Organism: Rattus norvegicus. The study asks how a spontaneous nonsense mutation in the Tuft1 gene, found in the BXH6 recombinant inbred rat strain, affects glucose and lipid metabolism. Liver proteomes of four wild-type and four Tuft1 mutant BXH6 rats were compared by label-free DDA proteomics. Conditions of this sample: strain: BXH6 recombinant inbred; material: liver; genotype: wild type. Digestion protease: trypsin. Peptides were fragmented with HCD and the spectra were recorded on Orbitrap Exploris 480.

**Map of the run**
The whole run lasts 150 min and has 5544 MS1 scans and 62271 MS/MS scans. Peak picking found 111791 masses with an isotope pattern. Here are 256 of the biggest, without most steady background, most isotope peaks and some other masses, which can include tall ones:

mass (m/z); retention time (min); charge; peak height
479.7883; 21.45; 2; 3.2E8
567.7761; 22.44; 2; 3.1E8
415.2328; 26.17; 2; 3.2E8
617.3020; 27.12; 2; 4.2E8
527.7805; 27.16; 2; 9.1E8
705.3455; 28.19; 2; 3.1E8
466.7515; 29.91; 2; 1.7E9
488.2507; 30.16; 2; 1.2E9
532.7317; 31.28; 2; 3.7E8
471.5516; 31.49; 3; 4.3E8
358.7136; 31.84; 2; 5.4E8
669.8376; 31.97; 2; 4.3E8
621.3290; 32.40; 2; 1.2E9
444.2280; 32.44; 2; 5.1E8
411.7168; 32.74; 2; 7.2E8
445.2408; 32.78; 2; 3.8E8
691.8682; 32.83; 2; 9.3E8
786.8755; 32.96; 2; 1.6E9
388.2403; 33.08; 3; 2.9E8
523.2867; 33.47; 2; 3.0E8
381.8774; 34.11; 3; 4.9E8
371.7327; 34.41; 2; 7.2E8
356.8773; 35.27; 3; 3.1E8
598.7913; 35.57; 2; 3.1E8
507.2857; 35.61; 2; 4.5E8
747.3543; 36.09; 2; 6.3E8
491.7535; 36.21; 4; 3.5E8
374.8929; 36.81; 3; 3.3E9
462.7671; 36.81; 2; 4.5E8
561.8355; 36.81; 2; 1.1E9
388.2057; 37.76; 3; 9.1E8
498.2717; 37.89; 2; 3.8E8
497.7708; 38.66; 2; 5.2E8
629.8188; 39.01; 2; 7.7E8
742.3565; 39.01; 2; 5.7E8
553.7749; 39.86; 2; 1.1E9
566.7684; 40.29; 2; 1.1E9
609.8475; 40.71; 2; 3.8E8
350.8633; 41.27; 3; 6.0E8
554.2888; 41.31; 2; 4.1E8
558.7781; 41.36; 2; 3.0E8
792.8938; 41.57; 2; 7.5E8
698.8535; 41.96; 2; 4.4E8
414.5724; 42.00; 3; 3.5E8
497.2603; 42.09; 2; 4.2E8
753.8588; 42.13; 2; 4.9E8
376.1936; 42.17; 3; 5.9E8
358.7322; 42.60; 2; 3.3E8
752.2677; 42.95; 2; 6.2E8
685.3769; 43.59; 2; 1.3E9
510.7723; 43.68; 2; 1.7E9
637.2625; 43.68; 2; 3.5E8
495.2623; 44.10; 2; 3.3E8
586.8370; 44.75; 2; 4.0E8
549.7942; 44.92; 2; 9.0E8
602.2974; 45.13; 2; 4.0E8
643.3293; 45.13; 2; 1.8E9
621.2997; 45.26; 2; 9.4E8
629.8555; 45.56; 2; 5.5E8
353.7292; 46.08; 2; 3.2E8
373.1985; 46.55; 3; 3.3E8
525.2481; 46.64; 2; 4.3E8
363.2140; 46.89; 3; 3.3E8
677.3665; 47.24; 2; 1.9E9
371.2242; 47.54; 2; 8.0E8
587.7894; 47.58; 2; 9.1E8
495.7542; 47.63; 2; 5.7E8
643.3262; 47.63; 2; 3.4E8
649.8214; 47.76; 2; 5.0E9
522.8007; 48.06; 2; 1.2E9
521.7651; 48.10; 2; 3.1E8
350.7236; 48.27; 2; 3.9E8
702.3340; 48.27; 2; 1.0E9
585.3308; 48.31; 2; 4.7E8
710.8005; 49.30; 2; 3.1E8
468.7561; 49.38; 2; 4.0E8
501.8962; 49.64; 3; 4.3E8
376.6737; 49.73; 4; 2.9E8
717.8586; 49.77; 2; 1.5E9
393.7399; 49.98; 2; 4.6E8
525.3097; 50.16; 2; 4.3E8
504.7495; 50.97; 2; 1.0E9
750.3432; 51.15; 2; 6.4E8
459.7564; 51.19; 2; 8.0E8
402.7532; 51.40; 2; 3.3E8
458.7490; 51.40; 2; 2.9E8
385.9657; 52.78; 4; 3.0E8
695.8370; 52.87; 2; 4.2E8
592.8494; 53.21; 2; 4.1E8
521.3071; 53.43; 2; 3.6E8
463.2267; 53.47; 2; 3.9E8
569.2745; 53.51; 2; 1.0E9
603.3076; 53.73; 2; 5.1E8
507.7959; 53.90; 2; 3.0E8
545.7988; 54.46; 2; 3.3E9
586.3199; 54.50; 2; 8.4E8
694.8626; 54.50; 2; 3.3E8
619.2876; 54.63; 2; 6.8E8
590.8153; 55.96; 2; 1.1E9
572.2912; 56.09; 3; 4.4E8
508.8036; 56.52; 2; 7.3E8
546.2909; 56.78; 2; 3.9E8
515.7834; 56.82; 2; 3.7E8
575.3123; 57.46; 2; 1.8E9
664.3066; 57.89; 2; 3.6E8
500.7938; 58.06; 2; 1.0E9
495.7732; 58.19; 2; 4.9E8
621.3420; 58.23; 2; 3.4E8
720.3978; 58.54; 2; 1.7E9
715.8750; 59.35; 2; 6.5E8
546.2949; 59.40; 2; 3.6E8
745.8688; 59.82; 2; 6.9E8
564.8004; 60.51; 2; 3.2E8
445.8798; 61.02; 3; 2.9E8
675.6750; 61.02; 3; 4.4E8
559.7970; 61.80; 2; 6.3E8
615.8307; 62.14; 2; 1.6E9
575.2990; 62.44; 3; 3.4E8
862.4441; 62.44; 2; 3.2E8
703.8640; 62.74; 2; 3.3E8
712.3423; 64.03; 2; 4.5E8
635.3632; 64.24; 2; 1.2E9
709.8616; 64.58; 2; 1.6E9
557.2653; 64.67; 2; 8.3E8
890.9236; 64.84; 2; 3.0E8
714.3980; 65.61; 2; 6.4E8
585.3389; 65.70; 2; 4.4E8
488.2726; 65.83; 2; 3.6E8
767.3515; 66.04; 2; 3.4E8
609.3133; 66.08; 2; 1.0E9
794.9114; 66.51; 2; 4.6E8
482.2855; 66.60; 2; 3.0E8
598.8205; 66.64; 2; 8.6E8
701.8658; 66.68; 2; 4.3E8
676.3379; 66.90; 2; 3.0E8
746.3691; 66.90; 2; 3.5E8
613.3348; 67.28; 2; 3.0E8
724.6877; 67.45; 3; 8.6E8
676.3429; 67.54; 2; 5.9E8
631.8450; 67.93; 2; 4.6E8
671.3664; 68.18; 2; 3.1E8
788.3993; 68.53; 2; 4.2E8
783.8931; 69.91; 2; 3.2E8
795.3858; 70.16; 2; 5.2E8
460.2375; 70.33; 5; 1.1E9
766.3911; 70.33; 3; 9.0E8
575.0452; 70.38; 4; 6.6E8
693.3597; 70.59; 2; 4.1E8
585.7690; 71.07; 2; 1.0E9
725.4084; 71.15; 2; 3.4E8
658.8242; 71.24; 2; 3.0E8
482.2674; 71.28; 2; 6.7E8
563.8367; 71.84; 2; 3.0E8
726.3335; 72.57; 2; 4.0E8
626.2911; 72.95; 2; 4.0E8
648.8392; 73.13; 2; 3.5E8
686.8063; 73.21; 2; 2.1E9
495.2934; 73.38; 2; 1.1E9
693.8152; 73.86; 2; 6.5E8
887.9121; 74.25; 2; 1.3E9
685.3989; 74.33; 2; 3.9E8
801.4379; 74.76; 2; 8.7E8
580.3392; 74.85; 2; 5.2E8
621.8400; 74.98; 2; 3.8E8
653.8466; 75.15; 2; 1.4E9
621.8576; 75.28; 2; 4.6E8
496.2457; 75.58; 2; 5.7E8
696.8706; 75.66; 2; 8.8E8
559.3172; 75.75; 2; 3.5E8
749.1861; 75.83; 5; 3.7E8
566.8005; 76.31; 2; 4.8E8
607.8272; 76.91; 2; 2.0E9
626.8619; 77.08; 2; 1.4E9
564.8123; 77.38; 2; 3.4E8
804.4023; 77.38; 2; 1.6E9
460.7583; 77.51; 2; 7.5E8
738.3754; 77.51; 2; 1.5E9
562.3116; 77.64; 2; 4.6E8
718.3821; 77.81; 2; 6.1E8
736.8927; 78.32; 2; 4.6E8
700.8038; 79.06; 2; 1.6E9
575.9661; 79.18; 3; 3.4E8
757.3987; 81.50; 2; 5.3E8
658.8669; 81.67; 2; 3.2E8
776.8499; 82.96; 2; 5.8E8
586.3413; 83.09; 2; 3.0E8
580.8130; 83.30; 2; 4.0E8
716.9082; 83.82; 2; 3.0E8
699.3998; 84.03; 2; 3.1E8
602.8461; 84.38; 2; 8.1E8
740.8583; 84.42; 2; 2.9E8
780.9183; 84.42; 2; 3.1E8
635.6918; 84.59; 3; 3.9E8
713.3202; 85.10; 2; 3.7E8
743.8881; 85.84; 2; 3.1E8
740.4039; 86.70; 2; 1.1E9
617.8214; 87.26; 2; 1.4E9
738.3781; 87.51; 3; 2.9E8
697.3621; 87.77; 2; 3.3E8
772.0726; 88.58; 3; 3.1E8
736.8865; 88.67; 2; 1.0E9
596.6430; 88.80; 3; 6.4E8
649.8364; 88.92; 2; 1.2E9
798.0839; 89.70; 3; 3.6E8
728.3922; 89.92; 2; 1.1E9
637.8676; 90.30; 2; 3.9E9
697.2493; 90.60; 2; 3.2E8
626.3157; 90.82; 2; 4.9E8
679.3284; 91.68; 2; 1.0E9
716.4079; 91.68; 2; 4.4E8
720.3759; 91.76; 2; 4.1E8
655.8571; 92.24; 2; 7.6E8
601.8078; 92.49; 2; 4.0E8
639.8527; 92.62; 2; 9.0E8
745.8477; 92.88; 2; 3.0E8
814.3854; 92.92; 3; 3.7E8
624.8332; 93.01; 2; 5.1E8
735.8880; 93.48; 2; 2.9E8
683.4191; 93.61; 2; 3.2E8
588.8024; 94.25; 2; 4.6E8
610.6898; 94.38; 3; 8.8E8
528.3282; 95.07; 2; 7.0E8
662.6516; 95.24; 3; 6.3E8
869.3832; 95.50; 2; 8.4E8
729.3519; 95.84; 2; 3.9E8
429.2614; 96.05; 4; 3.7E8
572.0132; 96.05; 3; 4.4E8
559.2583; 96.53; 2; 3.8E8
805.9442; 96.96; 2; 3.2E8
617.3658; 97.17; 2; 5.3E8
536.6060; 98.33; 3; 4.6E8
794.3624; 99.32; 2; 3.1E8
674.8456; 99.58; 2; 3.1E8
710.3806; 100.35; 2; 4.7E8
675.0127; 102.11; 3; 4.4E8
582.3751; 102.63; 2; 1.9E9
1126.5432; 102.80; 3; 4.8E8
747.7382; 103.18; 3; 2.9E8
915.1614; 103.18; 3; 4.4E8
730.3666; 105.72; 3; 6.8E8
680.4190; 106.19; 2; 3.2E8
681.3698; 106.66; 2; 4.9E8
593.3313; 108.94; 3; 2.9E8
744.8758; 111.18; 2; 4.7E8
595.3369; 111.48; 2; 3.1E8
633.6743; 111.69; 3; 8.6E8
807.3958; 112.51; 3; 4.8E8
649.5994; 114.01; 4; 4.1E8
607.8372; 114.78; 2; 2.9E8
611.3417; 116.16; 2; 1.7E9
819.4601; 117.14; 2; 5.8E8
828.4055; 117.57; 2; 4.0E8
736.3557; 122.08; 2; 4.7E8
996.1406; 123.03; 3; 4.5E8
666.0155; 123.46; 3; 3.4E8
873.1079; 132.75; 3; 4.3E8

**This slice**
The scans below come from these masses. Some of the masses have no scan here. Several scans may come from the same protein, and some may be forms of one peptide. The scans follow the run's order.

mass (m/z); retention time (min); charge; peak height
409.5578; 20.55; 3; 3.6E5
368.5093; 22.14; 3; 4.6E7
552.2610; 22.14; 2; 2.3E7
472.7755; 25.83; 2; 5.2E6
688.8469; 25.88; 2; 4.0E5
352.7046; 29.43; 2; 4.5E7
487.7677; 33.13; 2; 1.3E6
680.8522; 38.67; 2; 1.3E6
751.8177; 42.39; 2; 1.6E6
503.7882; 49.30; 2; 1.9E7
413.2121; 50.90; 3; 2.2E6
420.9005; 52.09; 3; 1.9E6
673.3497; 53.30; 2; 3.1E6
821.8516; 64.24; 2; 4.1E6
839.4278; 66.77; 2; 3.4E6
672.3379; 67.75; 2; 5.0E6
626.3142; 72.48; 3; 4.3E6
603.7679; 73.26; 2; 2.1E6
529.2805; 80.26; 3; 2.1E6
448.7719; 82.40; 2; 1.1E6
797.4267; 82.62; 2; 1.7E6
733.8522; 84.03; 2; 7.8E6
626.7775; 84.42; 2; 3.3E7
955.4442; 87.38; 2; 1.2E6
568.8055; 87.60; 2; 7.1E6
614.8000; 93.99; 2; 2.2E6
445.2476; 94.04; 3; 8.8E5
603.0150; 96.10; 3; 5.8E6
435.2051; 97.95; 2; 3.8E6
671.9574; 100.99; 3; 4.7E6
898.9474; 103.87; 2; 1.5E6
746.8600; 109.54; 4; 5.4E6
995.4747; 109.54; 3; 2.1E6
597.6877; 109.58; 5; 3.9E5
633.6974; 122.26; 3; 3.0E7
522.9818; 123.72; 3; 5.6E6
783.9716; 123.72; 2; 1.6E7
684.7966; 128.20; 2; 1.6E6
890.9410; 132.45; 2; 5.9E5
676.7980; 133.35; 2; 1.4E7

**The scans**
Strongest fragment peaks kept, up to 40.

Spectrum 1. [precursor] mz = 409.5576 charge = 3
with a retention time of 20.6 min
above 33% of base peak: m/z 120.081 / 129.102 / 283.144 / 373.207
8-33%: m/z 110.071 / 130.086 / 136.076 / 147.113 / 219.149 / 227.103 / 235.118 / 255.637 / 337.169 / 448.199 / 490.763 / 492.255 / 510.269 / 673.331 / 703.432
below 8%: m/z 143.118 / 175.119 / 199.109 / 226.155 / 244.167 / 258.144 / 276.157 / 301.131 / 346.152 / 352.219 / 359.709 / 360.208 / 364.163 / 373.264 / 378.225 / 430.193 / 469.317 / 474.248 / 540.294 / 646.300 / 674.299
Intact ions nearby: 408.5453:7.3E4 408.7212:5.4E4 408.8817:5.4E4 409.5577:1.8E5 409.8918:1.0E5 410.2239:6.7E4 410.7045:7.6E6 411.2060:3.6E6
Proposed peptide: FVC(mmts)KPHPKPK
Assignment confidence: very strong, 99%
Identified fragments: {"imm. H": 110.071, "imm. F": 120.081, "y1-H2O": 129.102, "y1-NH3": 130.086, "y1": 147.113, "a2": 219.149, "y2-H2O": 226.155, "int. PH": 235.118, "y2": 244.167, "y6(2+)": 352.219, "y4": 469.317, "y8(2+)": 490.763, "b8(2+)": 492.255, "y9(2+)": 540.294, "y6": 703.432}

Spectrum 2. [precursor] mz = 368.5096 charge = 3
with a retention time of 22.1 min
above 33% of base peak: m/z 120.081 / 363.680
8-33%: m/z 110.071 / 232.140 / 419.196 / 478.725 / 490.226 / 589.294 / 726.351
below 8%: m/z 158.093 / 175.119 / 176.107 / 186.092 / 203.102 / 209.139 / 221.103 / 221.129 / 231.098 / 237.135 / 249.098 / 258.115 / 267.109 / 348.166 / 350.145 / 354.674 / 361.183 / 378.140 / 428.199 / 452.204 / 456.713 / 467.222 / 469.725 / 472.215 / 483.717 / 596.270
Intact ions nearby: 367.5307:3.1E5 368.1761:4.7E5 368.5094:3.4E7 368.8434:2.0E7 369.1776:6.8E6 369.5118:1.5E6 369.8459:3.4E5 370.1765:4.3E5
Proposed peptide: FTEHVEEGR
Assignment confidence: very strong, 99%
Identified fragments: {"imm. H": 110.071, "imm. F": 120.081, "y1-NH3": 158.093, "y1": 175.119, "int. TE-CO": 203.102, "int. HV-CO": 209.139, "a2": 221.129, "int. TE": 231.098, "y2": 232.140, "int. HV": 237.135, "int. EH-H2O": 249.098, "b4(2+)": 258.115, "int. EH": 267.109, "y6-H2O(2+)": 354.674, "y3": 361.183, "y6(2+)": 363.680, "y7-H2O(2+)": 419.196, "y7(2+)": 428.199, "int. TEHV": 467.222, "y8-H2O(2+)": 469.725, "y4-H2O": 472.215, "y8(2+)": 478.725, "y4": 490.226, "y5": 589.294, "y6": 726.351}

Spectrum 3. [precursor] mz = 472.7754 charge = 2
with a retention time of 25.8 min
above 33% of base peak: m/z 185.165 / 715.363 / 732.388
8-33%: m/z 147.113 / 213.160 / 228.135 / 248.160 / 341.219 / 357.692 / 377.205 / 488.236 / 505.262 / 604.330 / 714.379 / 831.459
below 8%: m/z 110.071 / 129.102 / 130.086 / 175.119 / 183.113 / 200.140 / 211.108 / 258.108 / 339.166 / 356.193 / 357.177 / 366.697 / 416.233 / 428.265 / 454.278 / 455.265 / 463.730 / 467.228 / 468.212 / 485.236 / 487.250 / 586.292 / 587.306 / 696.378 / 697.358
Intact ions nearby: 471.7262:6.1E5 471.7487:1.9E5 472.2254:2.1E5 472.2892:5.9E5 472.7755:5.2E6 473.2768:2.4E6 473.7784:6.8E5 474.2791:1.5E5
Proposed peptide: LVQVQETK
Assignment confidence: very strong, 99%
Identified fragments: {"y1-H2O": 129.102, "y1-NH3": 130.086, "y1": 147.113, "a2": 185.165, "int. VQ-CO": 200.140, "b2": 213.160, "int. VQ": 228.135, "y2": 248.160, "int. QE": 258.108, "int. VQE-H2O": 339.166, "b3": 341.219, "int. QVQ": 356.193, "int. VQE": 357.177, "y6-H2O(2+)": 357.692, "y6(2+)": 366.697, "y3": 377.205, "y7(2+)": 416.233, "int. VQVQ": 455.265, "int. QVQE": 485.236, "y4-H2O": 487.250, "y4-NH3": 488.236, "y4": 505.262, "y5-NH3": 587.306, "y5": 604.330, "y6-H2O": 714.379, "y6-NH3": 715.363, "y6": 732.388, "y7": 831.459}

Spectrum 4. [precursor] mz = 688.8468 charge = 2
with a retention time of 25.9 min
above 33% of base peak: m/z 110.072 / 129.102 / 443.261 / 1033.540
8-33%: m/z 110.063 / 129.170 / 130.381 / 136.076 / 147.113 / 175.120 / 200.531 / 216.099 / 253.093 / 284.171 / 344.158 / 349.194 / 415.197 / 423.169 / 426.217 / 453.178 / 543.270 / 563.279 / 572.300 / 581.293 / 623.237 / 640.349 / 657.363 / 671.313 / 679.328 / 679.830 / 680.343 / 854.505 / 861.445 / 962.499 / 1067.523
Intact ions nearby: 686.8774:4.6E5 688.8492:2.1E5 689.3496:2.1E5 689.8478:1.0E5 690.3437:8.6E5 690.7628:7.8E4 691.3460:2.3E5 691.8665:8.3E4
Proposed peptide: TNQATGM(ox)TLPAQK
Assignment confidence: very strong, 99%
Identified fragments: {"y1-H2O": 129.102, "y1": 147.113, "b2": 216.099, "b3": 344.158, "b4": 415.197, "y4": 443.261, "y11-H2O(2+)": 572.300, "y11(2+)": 581.293, "prec-H2O(2+)": 679.830, "prec-NH3(2+)": 680.343, "y8": 861.445, "y9": 962.499, "y10": 1033.540}

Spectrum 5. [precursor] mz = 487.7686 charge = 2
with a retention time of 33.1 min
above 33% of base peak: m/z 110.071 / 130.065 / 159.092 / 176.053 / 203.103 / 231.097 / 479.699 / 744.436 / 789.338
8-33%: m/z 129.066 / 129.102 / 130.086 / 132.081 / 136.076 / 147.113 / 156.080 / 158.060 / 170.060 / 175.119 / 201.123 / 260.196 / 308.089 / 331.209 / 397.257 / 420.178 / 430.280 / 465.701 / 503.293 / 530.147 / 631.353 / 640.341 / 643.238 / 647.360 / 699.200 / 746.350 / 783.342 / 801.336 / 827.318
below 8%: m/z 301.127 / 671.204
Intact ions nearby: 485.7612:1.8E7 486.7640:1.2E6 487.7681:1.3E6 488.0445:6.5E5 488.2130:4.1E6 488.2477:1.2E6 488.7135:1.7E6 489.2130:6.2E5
Proposed peptide: TELQNTLR
Assignment confidence: very strong, 98%
Identified fragments: {"y1": 175.119, "a2": 203.103, "b2": 231.097, "y4": 503.293, "y5": 631.353, "y6": 744.436}

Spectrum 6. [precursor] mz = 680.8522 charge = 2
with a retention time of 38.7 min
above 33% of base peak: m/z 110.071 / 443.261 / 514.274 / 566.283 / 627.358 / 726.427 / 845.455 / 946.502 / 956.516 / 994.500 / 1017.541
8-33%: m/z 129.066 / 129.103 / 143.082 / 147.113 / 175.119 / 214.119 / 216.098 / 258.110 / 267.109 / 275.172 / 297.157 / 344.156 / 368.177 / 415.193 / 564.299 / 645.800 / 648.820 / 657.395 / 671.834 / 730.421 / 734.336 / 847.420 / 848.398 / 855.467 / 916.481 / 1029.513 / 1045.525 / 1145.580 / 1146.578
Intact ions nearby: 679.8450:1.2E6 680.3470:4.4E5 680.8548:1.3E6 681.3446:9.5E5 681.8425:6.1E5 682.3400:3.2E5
Against scan 4, the neutral mass is about 15.99 Da lighter. Shared peaks include scan 4's b2, b3, b4, y1 and y4. Shifted by that mass: scan 4's y8 to 845.455, y9 to 946.502, y10 to 1017.541.
Proposed peptide: TNQATGMTLPAQK
Assignment confidence: very strong, 99%
Identified fragments: {"y1-H2O": 129.103, "y1": 147.113, "b2": 216.098, "y2": 275.172, "int. PAQ": 297.157, "b3": 344.156, "b4": 415.193, "y4": 443.261, "y11-H2O(2+)": 564.299, "y6": 657.395, "y8": 845.455, "y9": 946.502, "y10": 1017.541}

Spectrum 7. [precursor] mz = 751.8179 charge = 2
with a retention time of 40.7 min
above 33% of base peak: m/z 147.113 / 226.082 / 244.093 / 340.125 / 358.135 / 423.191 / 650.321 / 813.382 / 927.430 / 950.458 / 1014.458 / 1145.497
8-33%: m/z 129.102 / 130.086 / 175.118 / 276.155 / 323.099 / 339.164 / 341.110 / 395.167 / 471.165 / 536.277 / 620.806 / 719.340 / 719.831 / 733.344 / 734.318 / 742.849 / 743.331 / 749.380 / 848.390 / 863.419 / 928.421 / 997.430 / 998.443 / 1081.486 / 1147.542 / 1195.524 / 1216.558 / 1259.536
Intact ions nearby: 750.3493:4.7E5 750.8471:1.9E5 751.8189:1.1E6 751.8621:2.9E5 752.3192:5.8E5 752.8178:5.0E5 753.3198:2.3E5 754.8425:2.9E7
Proposed peptide: ENNMSNYNLM(ox)EK
Assignment confidence: very strong, 99%
Identified fragments: {"y1-H2O": 129.102, "y1-NH3": 130.086, "y1": 147.113, "b2-H2O": 226.082, "b2": 244.093, "y2": 276.155, "b3-H2O": 340.125, "b3-NH3": 341.110, "b3": 358.135, "y3": 423.191, "b4-H2O": 471.165, "y4": 536.277, "y5": 650.321, "y6-CH4SO": 749.380, "y6": 813.382, "y7": 927.430, "y8-CH4SO": 950.458, "y8-NH3": 997.430, "y8": 1014.458, "y9": 1145.497, "y10": 1259.536}

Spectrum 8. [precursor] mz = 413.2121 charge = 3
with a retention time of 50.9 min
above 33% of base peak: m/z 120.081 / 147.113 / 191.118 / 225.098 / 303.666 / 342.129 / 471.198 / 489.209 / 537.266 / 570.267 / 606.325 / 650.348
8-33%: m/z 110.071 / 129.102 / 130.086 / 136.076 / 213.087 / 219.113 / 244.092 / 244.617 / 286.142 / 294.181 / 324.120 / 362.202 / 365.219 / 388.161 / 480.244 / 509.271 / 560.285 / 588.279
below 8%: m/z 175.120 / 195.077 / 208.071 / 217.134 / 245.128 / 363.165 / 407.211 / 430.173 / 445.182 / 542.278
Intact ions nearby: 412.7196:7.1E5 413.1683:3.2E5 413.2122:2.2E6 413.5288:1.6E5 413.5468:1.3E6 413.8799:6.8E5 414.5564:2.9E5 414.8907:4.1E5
Proposed peptide: SHYTVLGDAFK
Assignment confidence: very strong, 99%
Identified fragments: {"imm. H": 110.071, "imm. F": 120.081, "y1-H2O": 129.102, "y1-NH3": 130.086, "imm. Y": 136.076, "y1": 147.113, "int. AF-CO": 191.118, "int. AF": 219.113, "b2": 225.098, "int. GDA": 244.092, "int. LGD": 286.142, "y2": 294.181, "y3": 365.219, "b3": 388.161, "prec-H2O(3+)": 407.211, "b4-H2O": 471.198, "y4": 480.244, "b4": 489.209, "y5": 537.266, "a5": 560.285, "b5-H2O": 570.267, "b5": 588.279, "y6": 650.348}

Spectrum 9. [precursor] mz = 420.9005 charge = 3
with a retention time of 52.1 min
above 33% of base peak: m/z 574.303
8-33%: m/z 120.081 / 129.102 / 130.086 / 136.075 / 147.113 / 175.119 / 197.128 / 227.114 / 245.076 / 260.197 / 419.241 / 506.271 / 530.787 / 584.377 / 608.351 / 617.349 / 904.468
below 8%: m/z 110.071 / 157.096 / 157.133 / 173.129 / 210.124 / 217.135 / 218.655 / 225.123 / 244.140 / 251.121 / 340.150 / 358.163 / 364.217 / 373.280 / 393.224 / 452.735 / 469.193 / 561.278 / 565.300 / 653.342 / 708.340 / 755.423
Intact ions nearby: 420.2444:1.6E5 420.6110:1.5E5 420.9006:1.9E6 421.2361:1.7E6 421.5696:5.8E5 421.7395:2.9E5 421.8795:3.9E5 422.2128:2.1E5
Proposed peptide: ISRPPGFSPFR
Assignment confidence: very strong, 99%
Identified fragments: {"imm. F": 120.081, "a2": 173.129, "y1": 175.119, "y3(2+)": 210.124, "int. SR": 244.140, "y3": 419.241, "y8(2+)": 452.735, "y4": 506.271, "y9(2+)": 530.787, "y10-H2O(2+)": 565.300, "y10(2+)": 574.303, "b6": 608.351, "y5": 653.342, "b7": 755.423, "y8": 904.468}

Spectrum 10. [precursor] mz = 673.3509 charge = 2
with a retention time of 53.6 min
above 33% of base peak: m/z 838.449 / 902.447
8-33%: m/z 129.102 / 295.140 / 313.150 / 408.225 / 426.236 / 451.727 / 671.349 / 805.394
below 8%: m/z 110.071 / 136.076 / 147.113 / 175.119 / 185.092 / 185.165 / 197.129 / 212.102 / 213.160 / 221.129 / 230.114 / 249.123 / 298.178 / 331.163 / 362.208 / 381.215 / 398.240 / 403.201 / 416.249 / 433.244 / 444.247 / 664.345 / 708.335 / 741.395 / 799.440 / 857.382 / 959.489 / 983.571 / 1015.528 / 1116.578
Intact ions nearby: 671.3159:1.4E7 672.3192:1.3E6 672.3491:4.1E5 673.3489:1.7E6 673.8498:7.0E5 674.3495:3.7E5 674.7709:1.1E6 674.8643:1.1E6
Proposed peptide: GATTLPPPSVM(ox)MK
Assignment confidence: weak, 50%
Alternative assignments: GATTLPPPSVMM(ox)K (weak, 45%)
The site of the modification is ambiguous.
Identified fragments, assuming the first: {"y1-H2O": 129.102, "y1": 147.113, "int. PS": 185.092, "b3-H2O": 212.102, "b3": 230.114, "b4-H2O": 313.150, "b4": 331.163, "int. PPSV": 381.215, "y7(2+)": 403.201, "a5": 416.249, "b5-H2O": 426.236, "b5": 444.247, "y8(2+)": 451.727, "prec-H2O(2+)": 664.345, "y6": 708.335, "y7-CH4SO": 741.395, "y7": 805.394, "y8-CH4SO": 838.449, "y8": 902.447, "y9": 1015.528, "y10": 1116.578}

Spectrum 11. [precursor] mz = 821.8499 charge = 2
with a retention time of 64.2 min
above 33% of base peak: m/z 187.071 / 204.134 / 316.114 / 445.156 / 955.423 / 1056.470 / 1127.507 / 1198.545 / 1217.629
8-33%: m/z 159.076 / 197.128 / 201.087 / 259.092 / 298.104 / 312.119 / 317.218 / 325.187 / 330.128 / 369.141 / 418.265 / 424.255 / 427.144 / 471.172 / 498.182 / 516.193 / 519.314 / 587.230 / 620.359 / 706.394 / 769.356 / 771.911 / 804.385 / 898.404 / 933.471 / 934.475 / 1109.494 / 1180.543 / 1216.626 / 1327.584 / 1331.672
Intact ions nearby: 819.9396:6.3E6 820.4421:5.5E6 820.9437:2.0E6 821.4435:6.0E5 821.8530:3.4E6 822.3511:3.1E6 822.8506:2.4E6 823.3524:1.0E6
Proposed peptide: DAEEAATGEC(mmts)TTTLGK
Assignment confidence: very strong, 99%
Identified fragments: {"a2": 159.076, "b2": 187.071, "int. AE": 201.087, "y2": 204.134, "int. EE": 259.092, "b3-H2O": 298.104, "int. AEE-H2O": 312.119, "b3": 316.114, "y3": 317.218, "int. AEE": 330.128, "y4": 418.265, "b4-H2O": 427.144, "b4": 445.156, "b5-H2O": 498.182, "b5": 516.193, "y5": 519.314, "b6": 587.230, "y6": 620.359, "y7": 769.356, "y8": 898.404, "y9": 955.423, "y10": 1056.470, "y11-H2O": 1109.494, "y11": 1127.507, "y12-H2O": 1180.543, "y12": 1198.545, "y13": 1327.584}

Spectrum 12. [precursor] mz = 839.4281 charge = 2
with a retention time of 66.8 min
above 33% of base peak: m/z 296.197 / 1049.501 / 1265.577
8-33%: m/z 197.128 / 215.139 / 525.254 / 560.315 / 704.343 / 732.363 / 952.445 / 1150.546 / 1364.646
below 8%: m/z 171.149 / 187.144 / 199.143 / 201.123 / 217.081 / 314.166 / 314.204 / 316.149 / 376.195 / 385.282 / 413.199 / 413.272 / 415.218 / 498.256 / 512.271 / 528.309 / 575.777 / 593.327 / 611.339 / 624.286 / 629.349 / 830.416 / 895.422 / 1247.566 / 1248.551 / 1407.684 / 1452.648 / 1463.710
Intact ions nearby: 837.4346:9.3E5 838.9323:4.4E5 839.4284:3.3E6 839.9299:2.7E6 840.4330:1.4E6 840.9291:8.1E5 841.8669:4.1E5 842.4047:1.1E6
Proposed peptide: LTVVDTPGYGDAINSR
Assignment confidence: very strong, 99%
Identified fragments: {"int. VV-CO": 171.149, "a2": 187.144, "b2-H2O": 197.128, "int. VV": 199.143, "int. TV": 201.123, "b2": 215.139, "int. DT": 217.081, "b3-H2O": 296.197, "b3": 314.204, "int. VDT": 316.149, "y3": 376.195, "a4": 385.282, "b4": 413.272, "int. TVVD": 415.218, "y10(2+)": 525.254, "b5": 528.309, "y5": 560.315, "y11(2+)": 575.777, "b6-H2O": 611.339, "y12-H2O(2+)": 624.286, "b6": 629.349, "y7": 732.363, "prec-H2O(2+)": 830.416, "y8": 895.422, "y9": 952.445, "y10": 1049.501, "y11": 1150.546, "y12-H2O": 1247.566, "y12-NH3": 1248.551, "y12": 1265.577, "y13": 1364.646, "y14": 1463.710}

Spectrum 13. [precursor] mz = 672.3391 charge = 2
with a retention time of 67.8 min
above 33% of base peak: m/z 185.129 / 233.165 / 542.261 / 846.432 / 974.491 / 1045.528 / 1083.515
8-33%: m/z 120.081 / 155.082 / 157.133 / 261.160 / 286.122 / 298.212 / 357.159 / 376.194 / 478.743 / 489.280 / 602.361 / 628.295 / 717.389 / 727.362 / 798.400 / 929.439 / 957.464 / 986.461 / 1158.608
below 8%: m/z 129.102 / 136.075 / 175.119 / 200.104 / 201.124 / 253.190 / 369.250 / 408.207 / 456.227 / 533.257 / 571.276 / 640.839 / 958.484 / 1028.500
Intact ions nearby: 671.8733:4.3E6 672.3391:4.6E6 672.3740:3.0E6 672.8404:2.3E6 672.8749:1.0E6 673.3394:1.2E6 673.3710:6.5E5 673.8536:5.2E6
Proposed peptide: FLPGMAVGYSSSK
Assignment confidence: very strong, 99%
Identified fragments: {"imm. F": 120.081, "y1-H2O": 129.102, "imm. Y": 136.075, "int. PG": 155.082, "a2": 233.165, "b2": 261.160, "int. PGM": 286.122, "int. PGMA": 357.159, "y4": 408.207, "int. PGMAV": 456.227, "y11-H2O(2+)": 533.257, "y11(2+)": 542.261, "y5": 571.276, "y6": 628.295, "y7": 727.362, "y8": 798.400, "y9": 929.439, "y10": 986.461, "y11": 1083.515}
Another precursor seems to contribute: LALAQEDLISNR (2+), giving y1 175.119, b2 185.129, b3 298.212, b4 369.250, y3 376.194, y4 489.280, y5 602.361, y6 717.389, y7 846.432, y8 974.491, y9 1045.528, y10 1158.608

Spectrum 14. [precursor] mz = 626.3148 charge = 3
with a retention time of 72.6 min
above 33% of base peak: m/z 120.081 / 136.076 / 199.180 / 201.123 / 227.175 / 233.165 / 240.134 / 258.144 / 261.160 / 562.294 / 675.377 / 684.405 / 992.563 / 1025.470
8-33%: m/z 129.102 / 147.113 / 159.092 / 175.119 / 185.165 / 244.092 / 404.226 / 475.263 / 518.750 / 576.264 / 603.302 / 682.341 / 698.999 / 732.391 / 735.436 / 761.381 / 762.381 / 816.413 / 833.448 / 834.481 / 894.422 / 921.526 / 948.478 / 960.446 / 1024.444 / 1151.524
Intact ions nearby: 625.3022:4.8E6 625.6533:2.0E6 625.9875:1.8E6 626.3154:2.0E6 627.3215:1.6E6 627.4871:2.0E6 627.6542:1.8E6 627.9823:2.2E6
Proposed peptide: EVADVLVDGYNVHYGAR
Assignment confidence: strong, 90%
Identified fragments: {"imm. Y": 136.076, "y1": 175.119, "a2": 201.123, "y9(2+)": 518.750, "y10(2+)": 576.264, "y5": 603.302, "y12(2+)": 682.341, "y7": 816.413, "y10": 1151.524}

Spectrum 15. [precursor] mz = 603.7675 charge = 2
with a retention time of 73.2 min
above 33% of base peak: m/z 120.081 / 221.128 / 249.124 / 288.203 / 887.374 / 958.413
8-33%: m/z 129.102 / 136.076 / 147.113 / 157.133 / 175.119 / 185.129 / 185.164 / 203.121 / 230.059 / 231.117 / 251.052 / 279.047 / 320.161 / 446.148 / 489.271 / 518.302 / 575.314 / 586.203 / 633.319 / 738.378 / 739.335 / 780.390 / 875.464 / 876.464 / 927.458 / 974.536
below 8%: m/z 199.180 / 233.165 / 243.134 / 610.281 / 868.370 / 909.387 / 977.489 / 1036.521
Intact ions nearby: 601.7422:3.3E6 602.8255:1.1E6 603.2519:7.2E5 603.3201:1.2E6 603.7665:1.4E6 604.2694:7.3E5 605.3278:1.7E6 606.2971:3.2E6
Proposed peptide: TFAC(mmts)YTADIR
Assignment confidence: very strong, 99%
Identified fragments: {"imm. F": 120.081, "imm. Y": 136.076, "y1": 175.119, "a2": 221.128, "b2": 249.124, "y2": 288.203, "b3": 320.161, "y5": 575.314, "y6": 738.378, "y7": 887.374, "y8": 958.413}

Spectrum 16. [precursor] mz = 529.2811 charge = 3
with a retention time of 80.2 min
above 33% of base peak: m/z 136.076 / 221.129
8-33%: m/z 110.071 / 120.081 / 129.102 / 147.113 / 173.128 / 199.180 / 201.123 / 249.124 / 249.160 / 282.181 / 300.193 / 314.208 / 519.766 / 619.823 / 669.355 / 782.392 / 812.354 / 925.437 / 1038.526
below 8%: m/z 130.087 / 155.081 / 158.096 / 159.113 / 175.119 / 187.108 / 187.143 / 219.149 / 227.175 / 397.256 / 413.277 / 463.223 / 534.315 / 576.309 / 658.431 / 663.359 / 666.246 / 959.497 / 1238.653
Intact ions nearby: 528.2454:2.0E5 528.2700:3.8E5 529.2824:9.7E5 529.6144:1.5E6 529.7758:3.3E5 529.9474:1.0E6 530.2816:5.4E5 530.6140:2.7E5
Proposed peptide: TFVSLLIC(mmts)EHHLK
Assignment confidence: very strong, 99%
Identified fragments: {"imm. H": 110.071, "imm. F": 120.081, "y1-H2O": 129.102, "y1-NH3": 130.087, "y1": 147.113, "int. VS-CO": 159.113, "int. SL-CO": 173.128, "int. VS": 187.108, "int. LL-CO": 199.180, "int. SL": 201.123, "a2": 221.129, "int. LL": 227.175, "b2": 249.124, "int. VSL-H2O": 282.181, "int. VSL": 300.193, "int. SLL": 314.208, "y3": 397.256, "int. VSLL": 413.277, "y7(2+)": 463.223, "y8(2+)": 519.766, "y4": 534.315, "y9(2+)": 576.309, "y10(2+)": 619.823, "y5": 663.359, "y11(2+)": 669.355, "y6": 812.354, "y7": 925.437, "y8": 1038.526, "y10": 1238.653}

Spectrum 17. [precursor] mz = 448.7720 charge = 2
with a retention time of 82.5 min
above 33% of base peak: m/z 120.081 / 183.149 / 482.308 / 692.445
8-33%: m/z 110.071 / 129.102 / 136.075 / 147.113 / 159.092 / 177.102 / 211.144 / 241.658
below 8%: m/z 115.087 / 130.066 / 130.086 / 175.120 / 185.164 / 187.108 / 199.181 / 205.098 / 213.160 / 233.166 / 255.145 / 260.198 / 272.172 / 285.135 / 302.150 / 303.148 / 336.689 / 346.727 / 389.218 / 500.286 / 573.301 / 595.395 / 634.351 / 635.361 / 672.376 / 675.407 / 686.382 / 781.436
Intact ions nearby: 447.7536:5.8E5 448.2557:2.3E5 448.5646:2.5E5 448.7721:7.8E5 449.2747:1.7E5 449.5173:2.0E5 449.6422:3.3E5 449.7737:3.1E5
Proposed peptide: GFPLPLPR
Assignment confidence: very strong, 99%
Identified fragments: {"imm. F": 120.081, "y1": 175.120, "a2": 177.102, "int. PL-CO": 183.149, "b2": 205.098, "int. PL": 211.144, "y4(2+)": 241.658, "y2-NH3": 255.145, "y2": 272.172, "b3": 302.150, "y6(2+)": 346.727, "y4": 482.308, "y5": 595.395, "y6": 692.445}

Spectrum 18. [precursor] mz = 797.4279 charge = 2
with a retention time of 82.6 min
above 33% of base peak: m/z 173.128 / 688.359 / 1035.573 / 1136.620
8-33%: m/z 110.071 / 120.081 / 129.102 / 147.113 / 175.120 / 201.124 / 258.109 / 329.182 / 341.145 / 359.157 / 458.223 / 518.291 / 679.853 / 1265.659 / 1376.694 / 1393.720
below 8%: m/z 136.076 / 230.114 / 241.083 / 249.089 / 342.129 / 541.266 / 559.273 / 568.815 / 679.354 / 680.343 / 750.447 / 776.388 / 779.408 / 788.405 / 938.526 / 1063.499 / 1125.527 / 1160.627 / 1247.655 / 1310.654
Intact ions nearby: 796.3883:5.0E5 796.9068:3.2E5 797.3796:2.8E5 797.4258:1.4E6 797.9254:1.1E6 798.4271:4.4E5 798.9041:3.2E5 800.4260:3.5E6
Proposed peptide: TVQETPSTFETLLK
Assignment confidence: very strong, 99%
Identified fragments: {"imm. F": 120.081, "y1-H2O": 129.102, "y1": 147.113, "a2": 173.128, "b2": 201.124, "int. QE-CO": 230.114, "int. QE": 258.109, "b3": 329.182, "int. QET-H2O": 341.145, "int. QET": 359.157, "b4": 458.223, "y9(2+)": 518.291, "b5-H2O": 541.266, "b5": 559.273, "y10(2+)": 568.815, "y12-H2O(2+)": 688.359, "y6": 750.447, "y8": 938.526, "y9": 1035.573, "y10": 1136.620, "y11-H2O": 1247.655, "y11": 1265.659, "y12-NH3": 1376.694, "y12": 1393.720}

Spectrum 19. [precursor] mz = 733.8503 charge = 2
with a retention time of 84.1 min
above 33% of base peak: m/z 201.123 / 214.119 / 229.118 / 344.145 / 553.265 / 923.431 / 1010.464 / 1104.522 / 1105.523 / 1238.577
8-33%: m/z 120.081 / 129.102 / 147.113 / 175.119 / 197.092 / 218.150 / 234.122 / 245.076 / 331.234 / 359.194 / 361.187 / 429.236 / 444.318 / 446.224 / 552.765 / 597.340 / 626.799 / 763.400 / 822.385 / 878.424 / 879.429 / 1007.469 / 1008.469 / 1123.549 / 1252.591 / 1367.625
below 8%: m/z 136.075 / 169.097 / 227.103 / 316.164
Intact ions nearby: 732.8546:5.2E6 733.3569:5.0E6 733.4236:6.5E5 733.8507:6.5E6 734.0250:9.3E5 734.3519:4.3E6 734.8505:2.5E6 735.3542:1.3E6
Proposed peptide: VEDLSTC(mmts)NDLIAK
Assignment confidence: very strong, 99%
Identified fragments: {"y1-H2O": 129.102, "y1": 147.113, "a2": 201.123, "y2": 218.150, "b2": 229.118, "int. ED": 245.076, "y3": 331.234, "b3": 344.145, "y4": 444.318, "y7": 822.385, "y8": 923.431, "y9": 1010.464, "y10": 1123.549, "y11": 1238.577, "y12": 1367.625}

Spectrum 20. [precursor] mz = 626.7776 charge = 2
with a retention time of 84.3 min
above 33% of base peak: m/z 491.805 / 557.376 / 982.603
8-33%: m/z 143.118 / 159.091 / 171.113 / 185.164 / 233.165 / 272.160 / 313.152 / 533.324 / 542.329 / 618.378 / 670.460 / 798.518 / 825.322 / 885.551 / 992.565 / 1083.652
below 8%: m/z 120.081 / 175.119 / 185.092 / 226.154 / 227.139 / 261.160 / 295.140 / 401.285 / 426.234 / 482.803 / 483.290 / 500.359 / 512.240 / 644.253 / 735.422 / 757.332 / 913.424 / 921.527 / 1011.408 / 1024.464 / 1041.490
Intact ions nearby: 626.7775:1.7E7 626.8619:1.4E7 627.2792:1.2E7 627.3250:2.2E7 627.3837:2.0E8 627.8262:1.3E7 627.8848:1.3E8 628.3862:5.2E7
Proposed peptide: GALWGC(mmts)EDISR
Assignment confidence: strong, 90%
Identified fragments: {"imm. W": 159.091, "y1": 175.119, "y7": 825.322, "y8": 1011.408}
Another precursor seems to contribute: LVQGVIFSC(mmts)GGK (2+), giving y6 644.253, y7 757.332, y9 913.424, y10 1041.490

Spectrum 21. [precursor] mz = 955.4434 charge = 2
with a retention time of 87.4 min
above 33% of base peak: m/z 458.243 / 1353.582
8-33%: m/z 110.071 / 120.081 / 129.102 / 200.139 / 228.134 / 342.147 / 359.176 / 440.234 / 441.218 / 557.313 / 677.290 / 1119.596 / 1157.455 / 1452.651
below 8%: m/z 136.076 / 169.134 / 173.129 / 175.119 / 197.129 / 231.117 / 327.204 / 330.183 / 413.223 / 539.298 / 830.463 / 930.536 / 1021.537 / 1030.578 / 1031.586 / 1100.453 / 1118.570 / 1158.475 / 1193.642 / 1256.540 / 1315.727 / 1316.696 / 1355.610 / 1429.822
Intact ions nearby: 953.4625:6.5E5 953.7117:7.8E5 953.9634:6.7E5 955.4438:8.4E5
Proposed peptide: QVMVVPVGPTC(mmts)DEYAQK
Assignment confidence: strong, 90%
Identified fragments: {"y1-H2O": 129.102, "imm. Y": 136.076, "int. VP-CO": 169.134, "int. VP": 197.129, "a2": 200.139, "b2": 228.134, "int. VM": 231.117, "int. VMV": 330.183, "b3-NH3": 342.147, "b3": 359.176, "b4-H2O": 440.234, "b4-NH3": 441.218, "b4": 458.243, "b5-H2O": 539.298, "b5": 557.313, "y12(2+)": 677.290, "y9": 1100.453, "y10": 1157.455, "y11": 1256.540, "y12": 1353.582, "y13": 1452.651}

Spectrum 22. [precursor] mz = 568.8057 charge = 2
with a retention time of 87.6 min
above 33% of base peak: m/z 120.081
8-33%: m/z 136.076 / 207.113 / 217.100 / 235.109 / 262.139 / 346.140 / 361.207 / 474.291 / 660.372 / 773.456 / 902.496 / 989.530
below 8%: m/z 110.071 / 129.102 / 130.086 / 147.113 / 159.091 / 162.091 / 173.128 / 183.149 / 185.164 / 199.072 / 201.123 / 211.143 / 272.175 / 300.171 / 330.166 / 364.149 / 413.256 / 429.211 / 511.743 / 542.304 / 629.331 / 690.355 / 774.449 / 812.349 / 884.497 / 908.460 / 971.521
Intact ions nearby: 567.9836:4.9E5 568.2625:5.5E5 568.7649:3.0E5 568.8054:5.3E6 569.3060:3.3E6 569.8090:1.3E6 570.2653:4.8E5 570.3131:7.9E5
Proposed peptide: FSELWLVDK
Assignment confidence: very strong, 99%
Identified fragments: {"imm. F": 120.081, "y1-H2O": 129.102, "y1-NH3": 130.086, "y1": 147.113, "imm. W": 159.091, "a2": 207.113, "b2-H2O": 217.100, "b2": 235.109, "y2": 262.139, "int. LW-CO": 272.175, "int. LW": 300.171, "int. SEL": 330.166, "b3-H2O": 346.140, "y3": 361.207, "b3": 364.149, "int. LWL": 413.256, "int. ELW": 429.211, "y4": 474.291, "y5": 660.372, "y6": 773.456, "y7": 902.496, "y8-H2O": 971.521, "y8": 989.530}

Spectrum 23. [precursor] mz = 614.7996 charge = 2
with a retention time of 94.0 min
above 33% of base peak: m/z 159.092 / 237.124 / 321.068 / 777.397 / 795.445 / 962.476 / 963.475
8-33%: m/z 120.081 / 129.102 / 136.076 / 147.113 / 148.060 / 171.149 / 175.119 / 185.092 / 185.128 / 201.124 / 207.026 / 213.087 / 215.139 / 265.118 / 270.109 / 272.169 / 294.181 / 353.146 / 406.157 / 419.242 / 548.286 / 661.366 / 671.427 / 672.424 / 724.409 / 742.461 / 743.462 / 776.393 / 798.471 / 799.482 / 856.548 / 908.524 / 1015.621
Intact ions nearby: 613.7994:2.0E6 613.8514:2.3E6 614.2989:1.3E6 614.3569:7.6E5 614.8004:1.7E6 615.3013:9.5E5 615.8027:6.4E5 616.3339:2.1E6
Proposed peptide: C(mmts)GNIASIMVFK
Assignment confidence: very strong, 99%
Identified fragments: {"imm. F": 120.081, "y1-H2O": 129.102, "y1": 147.113, "b2": 207.026, "y2": 294.181, "b3": 321.068, "y6": 724.409, "y7": 795.445, "y8": 908.524}

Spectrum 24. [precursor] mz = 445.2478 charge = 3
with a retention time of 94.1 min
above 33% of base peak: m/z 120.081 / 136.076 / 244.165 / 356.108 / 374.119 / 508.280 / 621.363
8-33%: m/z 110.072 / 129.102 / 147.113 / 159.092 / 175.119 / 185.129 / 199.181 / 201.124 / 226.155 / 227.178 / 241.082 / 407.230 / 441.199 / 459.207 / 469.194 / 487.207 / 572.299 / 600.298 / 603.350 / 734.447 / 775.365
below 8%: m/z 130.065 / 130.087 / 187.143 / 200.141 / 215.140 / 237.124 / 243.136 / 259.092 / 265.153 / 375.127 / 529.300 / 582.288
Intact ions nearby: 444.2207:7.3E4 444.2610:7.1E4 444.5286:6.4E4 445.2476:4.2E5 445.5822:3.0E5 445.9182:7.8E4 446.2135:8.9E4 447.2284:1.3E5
Proposed peptide: EEDLILLTYPK
Assignment confidence: moderate, 75%
Alternative assignments: EEDLIILTYPK (very weak, 25%)
Mass alone cannot separate the I and L versions.
Identified fragments, assuming the first: {"y1-H2O": 129.102, "y1-NH3": 130.087, "imm. Y": 136.076, "y1": 147.113, "int. LT-CO": 187.143, "int. LI-CO": 199.181, "int. LT": 215.140, "y2-H2O": 226.155, "int. LI": 227.178, "b2-H2O": 241.082, "y2": 244.165, "b2": 259.092, "b3-H2O": 356.108, "b3": 374.119, "y3": 407.230, "a4": 459.207, "b4-H2O": 469.194, "b4": 487.207, "y4": 508.280, "b5-H2O": 582.288, "b5": 600.298, "y5-H2O": 603.350, "y5": 621.363, "y6": 734.447}

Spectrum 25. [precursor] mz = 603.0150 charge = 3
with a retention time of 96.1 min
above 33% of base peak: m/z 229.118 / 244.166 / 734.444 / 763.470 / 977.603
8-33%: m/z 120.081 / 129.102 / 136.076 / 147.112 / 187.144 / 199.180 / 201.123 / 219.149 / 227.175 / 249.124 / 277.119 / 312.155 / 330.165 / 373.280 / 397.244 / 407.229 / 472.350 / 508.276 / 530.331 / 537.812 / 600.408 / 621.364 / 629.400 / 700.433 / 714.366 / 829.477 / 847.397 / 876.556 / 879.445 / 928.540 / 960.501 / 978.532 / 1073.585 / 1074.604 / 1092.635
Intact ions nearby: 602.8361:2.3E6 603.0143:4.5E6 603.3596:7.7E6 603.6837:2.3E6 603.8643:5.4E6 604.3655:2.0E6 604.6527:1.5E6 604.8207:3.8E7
Proposed peptide: FVVKEEDLILLTYPK
Assignment confidence: moderate, 75%
Alternative assignments: FVVKEEDLIILTYPK (very weak, 25%)
Mass alone cannot separate the I and L versions.
Identified fragments, assuming the first: {"imm. F": 120.081, "y1-H2O": 129.102, "imm. Y": 136.076, "y1": 147.112, "a2": 219.149, "y2": 244.166, "y3": 407.229, "y4": 508.276, "y5": 621.364, "y6": 734.444, "b8": 960.501, "b9": 1073.585}
Another precursor seems to contribute: LDTIYQVLLK (2+), giving b2 229.118, b3 330.165, y3 373.280, y4 472.350, y5 600.408, y6 763.470, y7 876.556, y8 977.603, y9 1092.635

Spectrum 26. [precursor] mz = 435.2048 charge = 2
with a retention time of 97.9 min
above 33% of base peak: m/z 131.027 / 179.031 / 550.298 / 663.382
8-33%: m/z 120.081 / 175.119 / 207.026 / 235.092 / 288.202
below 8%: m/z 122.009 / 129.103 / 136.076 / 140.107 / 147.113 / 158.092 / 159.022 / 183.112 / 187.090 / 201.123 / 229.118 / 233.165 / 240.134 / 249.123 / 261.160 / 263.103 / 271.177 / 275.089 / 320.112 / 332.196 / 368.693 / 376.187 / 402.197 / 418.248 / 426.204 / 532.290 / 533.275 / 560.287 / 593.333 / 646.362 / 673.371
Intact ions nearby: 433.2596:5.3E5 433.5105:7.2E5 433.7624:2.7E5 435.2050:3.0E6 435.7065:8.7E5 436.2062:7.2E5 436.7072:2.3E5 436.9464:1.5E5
Proposed peptide: GC(mmts)LDFLR
Assignment confidence: moderate, 80%
Alternative assignments: something unlisted (very weak, 20%)
Identified fragments: {"imm. F": 120.081, "y1-NH3": 158.092, "y1": 175.119, "a2": 179.031, "int. LD-CO": 201.123, "b2": 207.026, "int. LD": 229.118, "int. FL-CO": 233.165, "int. FL": 261.160, "int. DF": 263.103, "y2-NH3": 271.177, "y2": 288.202, "b3": 320.112, "y5(2+)": 332.196, "int. LDF": 376.187, "y3-NH3": 418.248, "y4-H2O": 532.290, "y4-NH3": 533.275, "y4": 550.298, "y5-NH3": 646.362, "y5": 663.382}

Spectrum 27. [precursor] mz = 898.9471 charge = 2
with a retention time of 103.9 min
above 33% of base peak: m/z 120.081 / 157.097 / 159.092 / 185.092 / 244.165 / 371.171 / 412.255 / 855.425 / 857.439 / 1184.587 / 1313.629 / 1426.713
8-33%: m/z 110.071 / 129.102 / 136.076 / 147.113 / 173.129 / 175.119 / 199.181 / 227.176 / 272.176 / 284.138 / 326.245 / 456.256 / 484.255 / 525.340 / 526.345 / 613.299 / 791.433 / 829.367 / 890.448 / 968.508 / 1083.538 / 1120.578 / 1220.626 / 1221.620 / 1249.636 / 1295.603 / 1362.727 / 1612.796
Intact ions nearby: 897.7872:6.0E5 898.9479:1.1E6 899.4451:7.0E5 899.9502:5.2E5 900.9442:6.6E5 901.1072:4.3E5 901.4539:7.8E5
Proposed peptide: SPWIETDLGYDM(ox)LIK
Assignment confidence: very strong, 99%
Identified fragments: {"y1-H2O": 129.102, "imm. Y": 136.076, "y1": 147.113, "a2": 157.097, "imm. W": 159.092, "b2": 185.092, "int. LI-CO": 199.181, "int. LI": 227.176, "int. PW": 284.138, "b3": 371.171, "b4": 484.255, "b5": 613.299, "y7-CH4SO": 791.433, "b7": 829.367, "y7": 855.425, "y8": 968.508, "y9": 1083.538, "y10": 1184.587, "y11-CH4SO": 1249.636, "y11": 1313.629, "y12": 1426.713, "y13": 1612.796}

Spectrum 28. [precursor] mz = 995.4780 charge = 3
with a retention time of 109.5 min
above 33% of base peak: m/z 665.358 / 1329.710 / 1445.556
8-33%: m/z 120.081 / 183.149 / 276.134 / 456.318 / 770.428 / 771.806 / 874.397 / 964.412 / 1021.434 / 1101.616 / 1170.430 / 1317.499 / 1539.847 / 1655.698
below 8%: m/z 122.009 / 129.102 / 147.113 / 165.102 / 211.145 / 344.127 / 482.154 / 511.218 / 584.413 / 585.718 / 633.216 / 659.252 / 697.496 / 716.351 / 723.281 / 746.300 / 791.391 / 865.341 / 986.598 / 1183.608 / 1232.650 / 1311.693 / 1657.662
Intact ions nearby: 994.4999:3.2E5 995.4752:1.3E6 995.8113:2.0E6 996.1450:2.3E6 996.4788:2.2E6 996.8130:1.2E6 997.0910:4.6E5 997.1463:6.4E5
Proposed peptide: KTEEDLC(mmts)VGC(mmts)FQPIPMDSSDLKPVLK
Assignment confidence: very strong, 99%
Identified fragments: {"imm. F": 120.081, "y1-H2O": 129.102, "y1": 147.113, "int. PI-CO": 183.149, "int. PI": 211.145, "int. FQ": 276.134, "int. PMD": 344.127, "y4": 456.318, "int. GC(mmts)FQ": 482.154, "b9(2+)": 511.218, "y5": 584.413, "b10(2+)": 585.718, "int. PMDSSD": 633.216, "b11(2+)": 659.252, "y12(2+)": 665.358, "y6": 697.496, "b6": 716.351, "b12(2+)": 723.281, "y14(2+)": 770.428, "b13(2+)": 771.806, "b7": 865.341, "b8": 964.412, "b9": 1021.434, "y10": 1101.616, "b10": 1170.430, "y11": 1232.650, "y12-H2O": 1311.693, "b11": 1317.499, "y12": 1329.710, "b12": 1445.556, "y14": 1539.847, "b14": 1655.698}

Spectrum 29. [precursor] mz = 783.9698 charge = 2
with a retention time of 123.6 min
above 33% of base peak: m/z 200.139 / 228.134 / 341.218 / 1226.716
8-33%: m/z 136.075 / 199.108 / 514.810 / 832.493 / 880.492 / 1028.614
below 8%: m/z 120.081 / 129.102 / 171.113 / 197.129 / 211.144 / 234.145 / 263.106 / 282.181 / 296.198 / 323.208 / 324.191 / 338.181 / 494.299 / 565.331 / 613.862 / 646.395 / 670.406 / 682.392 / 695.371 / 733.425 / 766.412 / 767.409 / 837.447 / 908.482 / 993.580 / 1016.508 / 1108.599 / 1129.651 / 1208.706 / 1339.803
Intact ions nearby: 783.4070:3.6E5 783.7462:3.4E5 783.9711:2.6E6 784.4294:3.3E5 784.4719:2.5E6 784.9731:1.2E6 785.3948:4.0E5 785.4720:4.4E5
Proposed peptide: NLLPTPVVSWLISK
Assignment confidence: very strong, 99%
Identified fragments: {"y1-H2O": 129.102, "int. PT-CO": 171.113, "int. PV": 197.129, "int. PT": 199.108, "a2": 200.139, "int. LP": 211.144, "b2": 228.134, "y2": 234.145, "int. PVV": 296.198, "b3-H2O": 323.208, "b3-NH3": 324.191, "b3": 341.218, "int. PTPVV": 494.299, "y9(2+)": 514.810, "y10(2+)": 565.331, "y11(2+)": 613.862, "y5": 646.395, "y12(2+)": 670.406, "int. PVVSWL": 682.392, "y6": 733.425, "y7": 832.493, "y9": 1028.614, "y11-H2O": 1208.706, "y11": 1226.716, "y12": 1339.803}

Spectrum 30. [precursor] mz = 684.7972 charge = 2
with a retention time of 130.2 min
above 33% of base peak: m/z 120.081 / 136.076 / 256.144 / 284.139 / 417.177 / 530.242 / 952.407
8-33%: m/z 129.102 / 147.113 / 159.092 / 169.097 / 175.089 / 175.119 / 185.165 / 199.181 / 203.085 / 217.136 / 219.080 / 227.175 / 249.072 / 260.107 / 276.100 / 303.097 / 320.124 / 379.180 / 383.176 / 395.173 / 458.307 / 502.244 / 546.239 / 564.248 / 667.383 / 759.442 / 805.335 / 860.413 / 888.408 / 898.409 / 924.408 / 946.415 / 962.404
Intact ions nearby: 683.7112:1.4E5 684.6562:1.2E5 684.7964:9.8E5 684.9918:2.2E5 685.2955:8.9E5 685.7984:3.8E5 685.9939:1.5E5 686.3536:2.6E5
Proposed peptide: MAGFPPGM(ox)FPWD
Assignment confidence: weak, 60%
Alternative assignments: M(ox)AGFPPGMFPWD (weak, 40%)
The site of the modification is ambiguous.
Identified fragments, assuming the first: {"imm. F": 120.081, "imm. W": 159.092, "a2": 175.089, "b2": 203.085, "int. PW-CO": 256.144, "b3": 260.107, "int. PW": 284.139, "y2": 320.124, "y3": 417.177, "y4-H2O": 546.239, "y4": 564.248, "b8": 805.335, "b9-CH4SO": 888.408, "y8-CH4SO": 898.409, "a9": 924.408, "b9": 952.407, "y8": 962.404}

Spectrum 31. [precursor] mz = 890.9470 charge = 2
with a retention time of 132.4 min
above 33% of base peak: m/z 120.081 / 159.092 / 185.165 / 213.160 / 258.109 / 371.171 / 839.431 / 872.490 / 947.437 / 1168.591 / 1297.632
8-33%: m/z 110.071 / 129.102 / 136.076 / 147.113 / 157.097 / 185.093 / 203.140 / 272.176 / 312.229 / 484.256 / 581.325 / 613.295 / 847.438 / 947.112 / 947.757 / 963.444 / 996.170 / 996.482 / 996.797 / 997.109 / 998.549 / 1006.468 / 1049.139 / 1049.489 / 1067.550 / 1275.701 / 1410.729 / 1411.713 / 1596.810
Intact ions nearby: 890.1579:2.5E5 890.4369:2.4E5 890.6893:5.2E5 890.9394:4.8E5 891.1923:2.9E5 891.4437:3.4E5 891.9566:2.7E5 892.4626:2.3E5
Relative to scan 27, the neutral mass is about 16.00 Da lighter. The peaks in common include that scan's b2, b3, b4, b5 and y1. Moved by the same mass: scan 27's y7 to 839.431, y9 to 1067.550, y10 to 1168.591, y11 to 1297.632, y12 to 1410.729.
Proposed peptide: SPWIETDLGYDMLIK
Assignment confidence: very strong, 99%
Identified fragments: {"y1-H2O": 129.102, "imm. Y": 136.076, "y1": 147.113, "a2": 157.097, "imm. W": 159.092, "b2": 185.093, "b3": 371.171, "b4": 484.256, "b5": 613.295, "y7": 839.431, "y14(2+)": 847.438, "y9": 1067.550, "y10": 1168.591, "y11": 1297.632, "y12": 1410.729, "y13": 1596.810}

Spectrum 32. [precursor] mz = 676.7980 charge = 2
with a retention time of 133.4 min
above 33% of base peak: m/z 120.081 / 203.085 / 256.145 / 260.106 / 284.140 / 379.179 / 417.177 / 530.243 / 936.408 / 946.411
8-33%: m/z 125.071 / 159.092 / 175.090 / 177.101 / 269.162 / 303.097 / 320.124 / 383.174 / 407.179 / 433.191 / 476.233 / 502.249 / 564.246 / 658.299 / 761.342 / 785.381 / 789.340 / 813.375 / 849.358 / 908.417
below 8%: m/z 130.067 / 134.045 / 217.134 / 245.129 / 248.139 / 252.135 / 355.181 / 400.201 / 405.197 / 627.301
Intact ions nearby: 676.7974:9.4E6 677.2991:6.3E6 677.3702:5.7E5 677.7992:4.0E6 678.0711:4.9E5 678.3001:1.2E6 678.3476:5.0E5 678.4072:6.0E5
Proposed peptide: MAGFPPGMFPWD
Assignment confidence: very strong, 99%
Identified fragments: {"imm. F": 120.081, "y1": 134.045, "imm. W": 159.092, "a2": 175.090, "b2": 203.085, "int. FP-CO": 217.134, "int. FP": 245.129, "int. PPG": 252.135, "int. PW-CO": 256.145, "b3": 260.106, "int. PW": 284.140, "y2": 320.124, "a4": 379.179, "int. PPGM": 383.174, "b4": 407.179, "y3": 417.177, "int. PGMF": 433.191, "int. PPGMF": 530.243, "y4": 564.246, "b7": 658.299, "a8": 761.342, "b8": 789.340, "y7": 849.358, "a9": 908.417, "b9": 936.408, "y8": 946.411}

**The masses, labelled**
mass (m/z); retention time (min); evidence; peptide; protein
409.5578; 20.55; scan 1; FVC(mmts)KPHPKPK; Rig1
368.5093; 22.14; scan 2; FTEHVEEGR; Fmo1
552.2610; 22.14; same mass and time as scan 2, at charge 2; FTEHVEEGR; Fmo1
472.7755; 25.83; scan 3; LVQVQETK; T-kininogen 2 (P08932)
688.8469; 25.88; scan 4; TNQATGM(ox)TLPAQK; Rig1
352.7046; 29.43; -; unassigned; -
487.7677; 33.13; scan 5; TELQNTLR; Osbp
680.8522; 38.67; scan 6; TNQATGMTLPAQK; Rig1
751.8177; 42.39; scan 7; ENNMSNYNLM(ox)EK; Sult2a6
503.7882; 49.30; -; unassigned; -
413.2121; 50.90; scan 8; SHYTVLGDAFK; Rig1
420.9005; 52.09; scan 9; ISRPPGFSPFR; T-kininogen 2 (P08932) (or a close relative)
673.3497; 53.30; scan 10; GATTLPPPSVM(ox)MK (site uncertain); Fmo1
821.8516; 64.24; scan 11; DAEEAATGEC(mmts)TTTLGK; T-kininogen 2 (P08932) (or a close relative)
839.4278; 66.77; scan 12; LTVVDTPGYGDAINSR; Septin2
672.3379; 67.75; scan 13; FLPGMAVGYSSSK; Srm
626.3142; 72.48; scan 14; EVADVLVDGYNVHYGAR; a variant or close relative of Clpb
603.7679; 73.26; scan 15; TFAC(mmts)YTADIR; Rig1
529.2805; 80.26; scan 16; TFVSLLIC(mmts)EHHLK; Rig1
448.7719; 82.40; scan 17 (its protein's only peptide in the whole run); GFPLPLPR; Lbp (rests on one peptide)
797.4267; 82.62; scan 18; TVQETPSTFETLLK; Fmo1
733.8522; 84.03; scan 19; VEDLSTC(mmts)NDLIAK; Osbp
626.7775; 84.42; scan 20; GALWGC(mmts)EDISR; Aspdh
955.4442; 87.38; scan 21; QVMVVPVGPTC(mmts)DEYAQK; Tars1
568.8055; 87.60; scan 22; FSELWLVDK; Rig1
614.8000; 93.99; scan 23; C(mmts)GNIASIMVFK; Ppp6c
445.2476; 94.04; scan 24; EEDLILLTYPK (I or L uncertain); Sult2a6
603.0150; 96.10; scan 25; FVVKEEDLILLTYPK (I or L uncertain); Sult2a6
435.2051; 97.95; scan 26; GC(mmts)LDFLR (uncertain); Tars1 (or a close relative), if the peptide is right
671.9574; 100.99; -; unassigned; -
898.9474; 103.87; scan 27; SPWIETDLGYDM(ox)LIK; Sult2a6 (or a close relative)
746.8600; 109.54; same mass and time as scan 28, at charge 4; KTEEDLC(mmts)VGC(mmts)FQPIPMDSSDLKPVLK; T-kininogen 2 (P08932) (or a close relative)
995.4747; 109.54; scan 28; KTEEDLC(mmts)VGC(mmts)FQPIPMDSSDLKPVLK; T-kininogen 2 (P08932) (or a close relative)
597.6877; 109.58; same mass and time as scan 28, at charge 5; KTEEDLC(mmts)VGC(mmts)FQPIPMDSSDLKPVLK; T-kininogen 2 (P08932) (or a close relative)
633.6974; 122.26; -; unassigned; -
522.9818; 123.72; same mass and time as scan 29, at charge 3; NLLPTPVVSWLISK; Fmo1
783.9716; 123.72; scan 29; NLLPTPVVSWLISK; Fmo1
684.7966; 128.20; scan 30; MAGFPPGM(ox)FPWD (site uncertain); Sult2a6
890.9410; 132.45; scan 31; SPWIETDLGYDMLIK; Sult2a6 (or a close relative)
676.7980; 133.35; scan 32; MAGFPPGMFPWD; Sult2a6

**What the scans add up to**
- Scans 1, 4, 6, 8, 15, 16 and 22: 6 peptides of RNA helicase (Rig1, A0A8I6GKW7). These scans cover residues 182-190, 272-284, 668-680, 816-825, 830-840 and 843-852 of its 926 residues.
- Scans 2, 10, 18 and 29: 4 peptides of Flavin-containing monooxygenase 1 (Fmo1, P36365). These scans cover residues 43-51, 245-258, 395-407 and 503-516 of its 532 residues.
- Scans 3, 9, 11 and 28: 4 peptides of T-kininogen 2 (P08932). These scans cover residues 98-113, 135-160 and 376-394 of its 430 residues. 3 of the peptides could also come from a close relative.
- Scans 5 and 19: 2 peptides of Oxysterol-binding protein (Osbp, D4A9D8). These scans cover residues 203-210 and 216-228 of its 805 residues.
- Scans 7, 24, 25, 27, 30, 31 and 32: 5 peptides of Sulfotransferase 2A6 (Sult2a6, P22789). These scans cover residues 29-43, 74-88, 224-235 and 273-284 of its 284 residues. 1 of the peptides could also come from a close relative.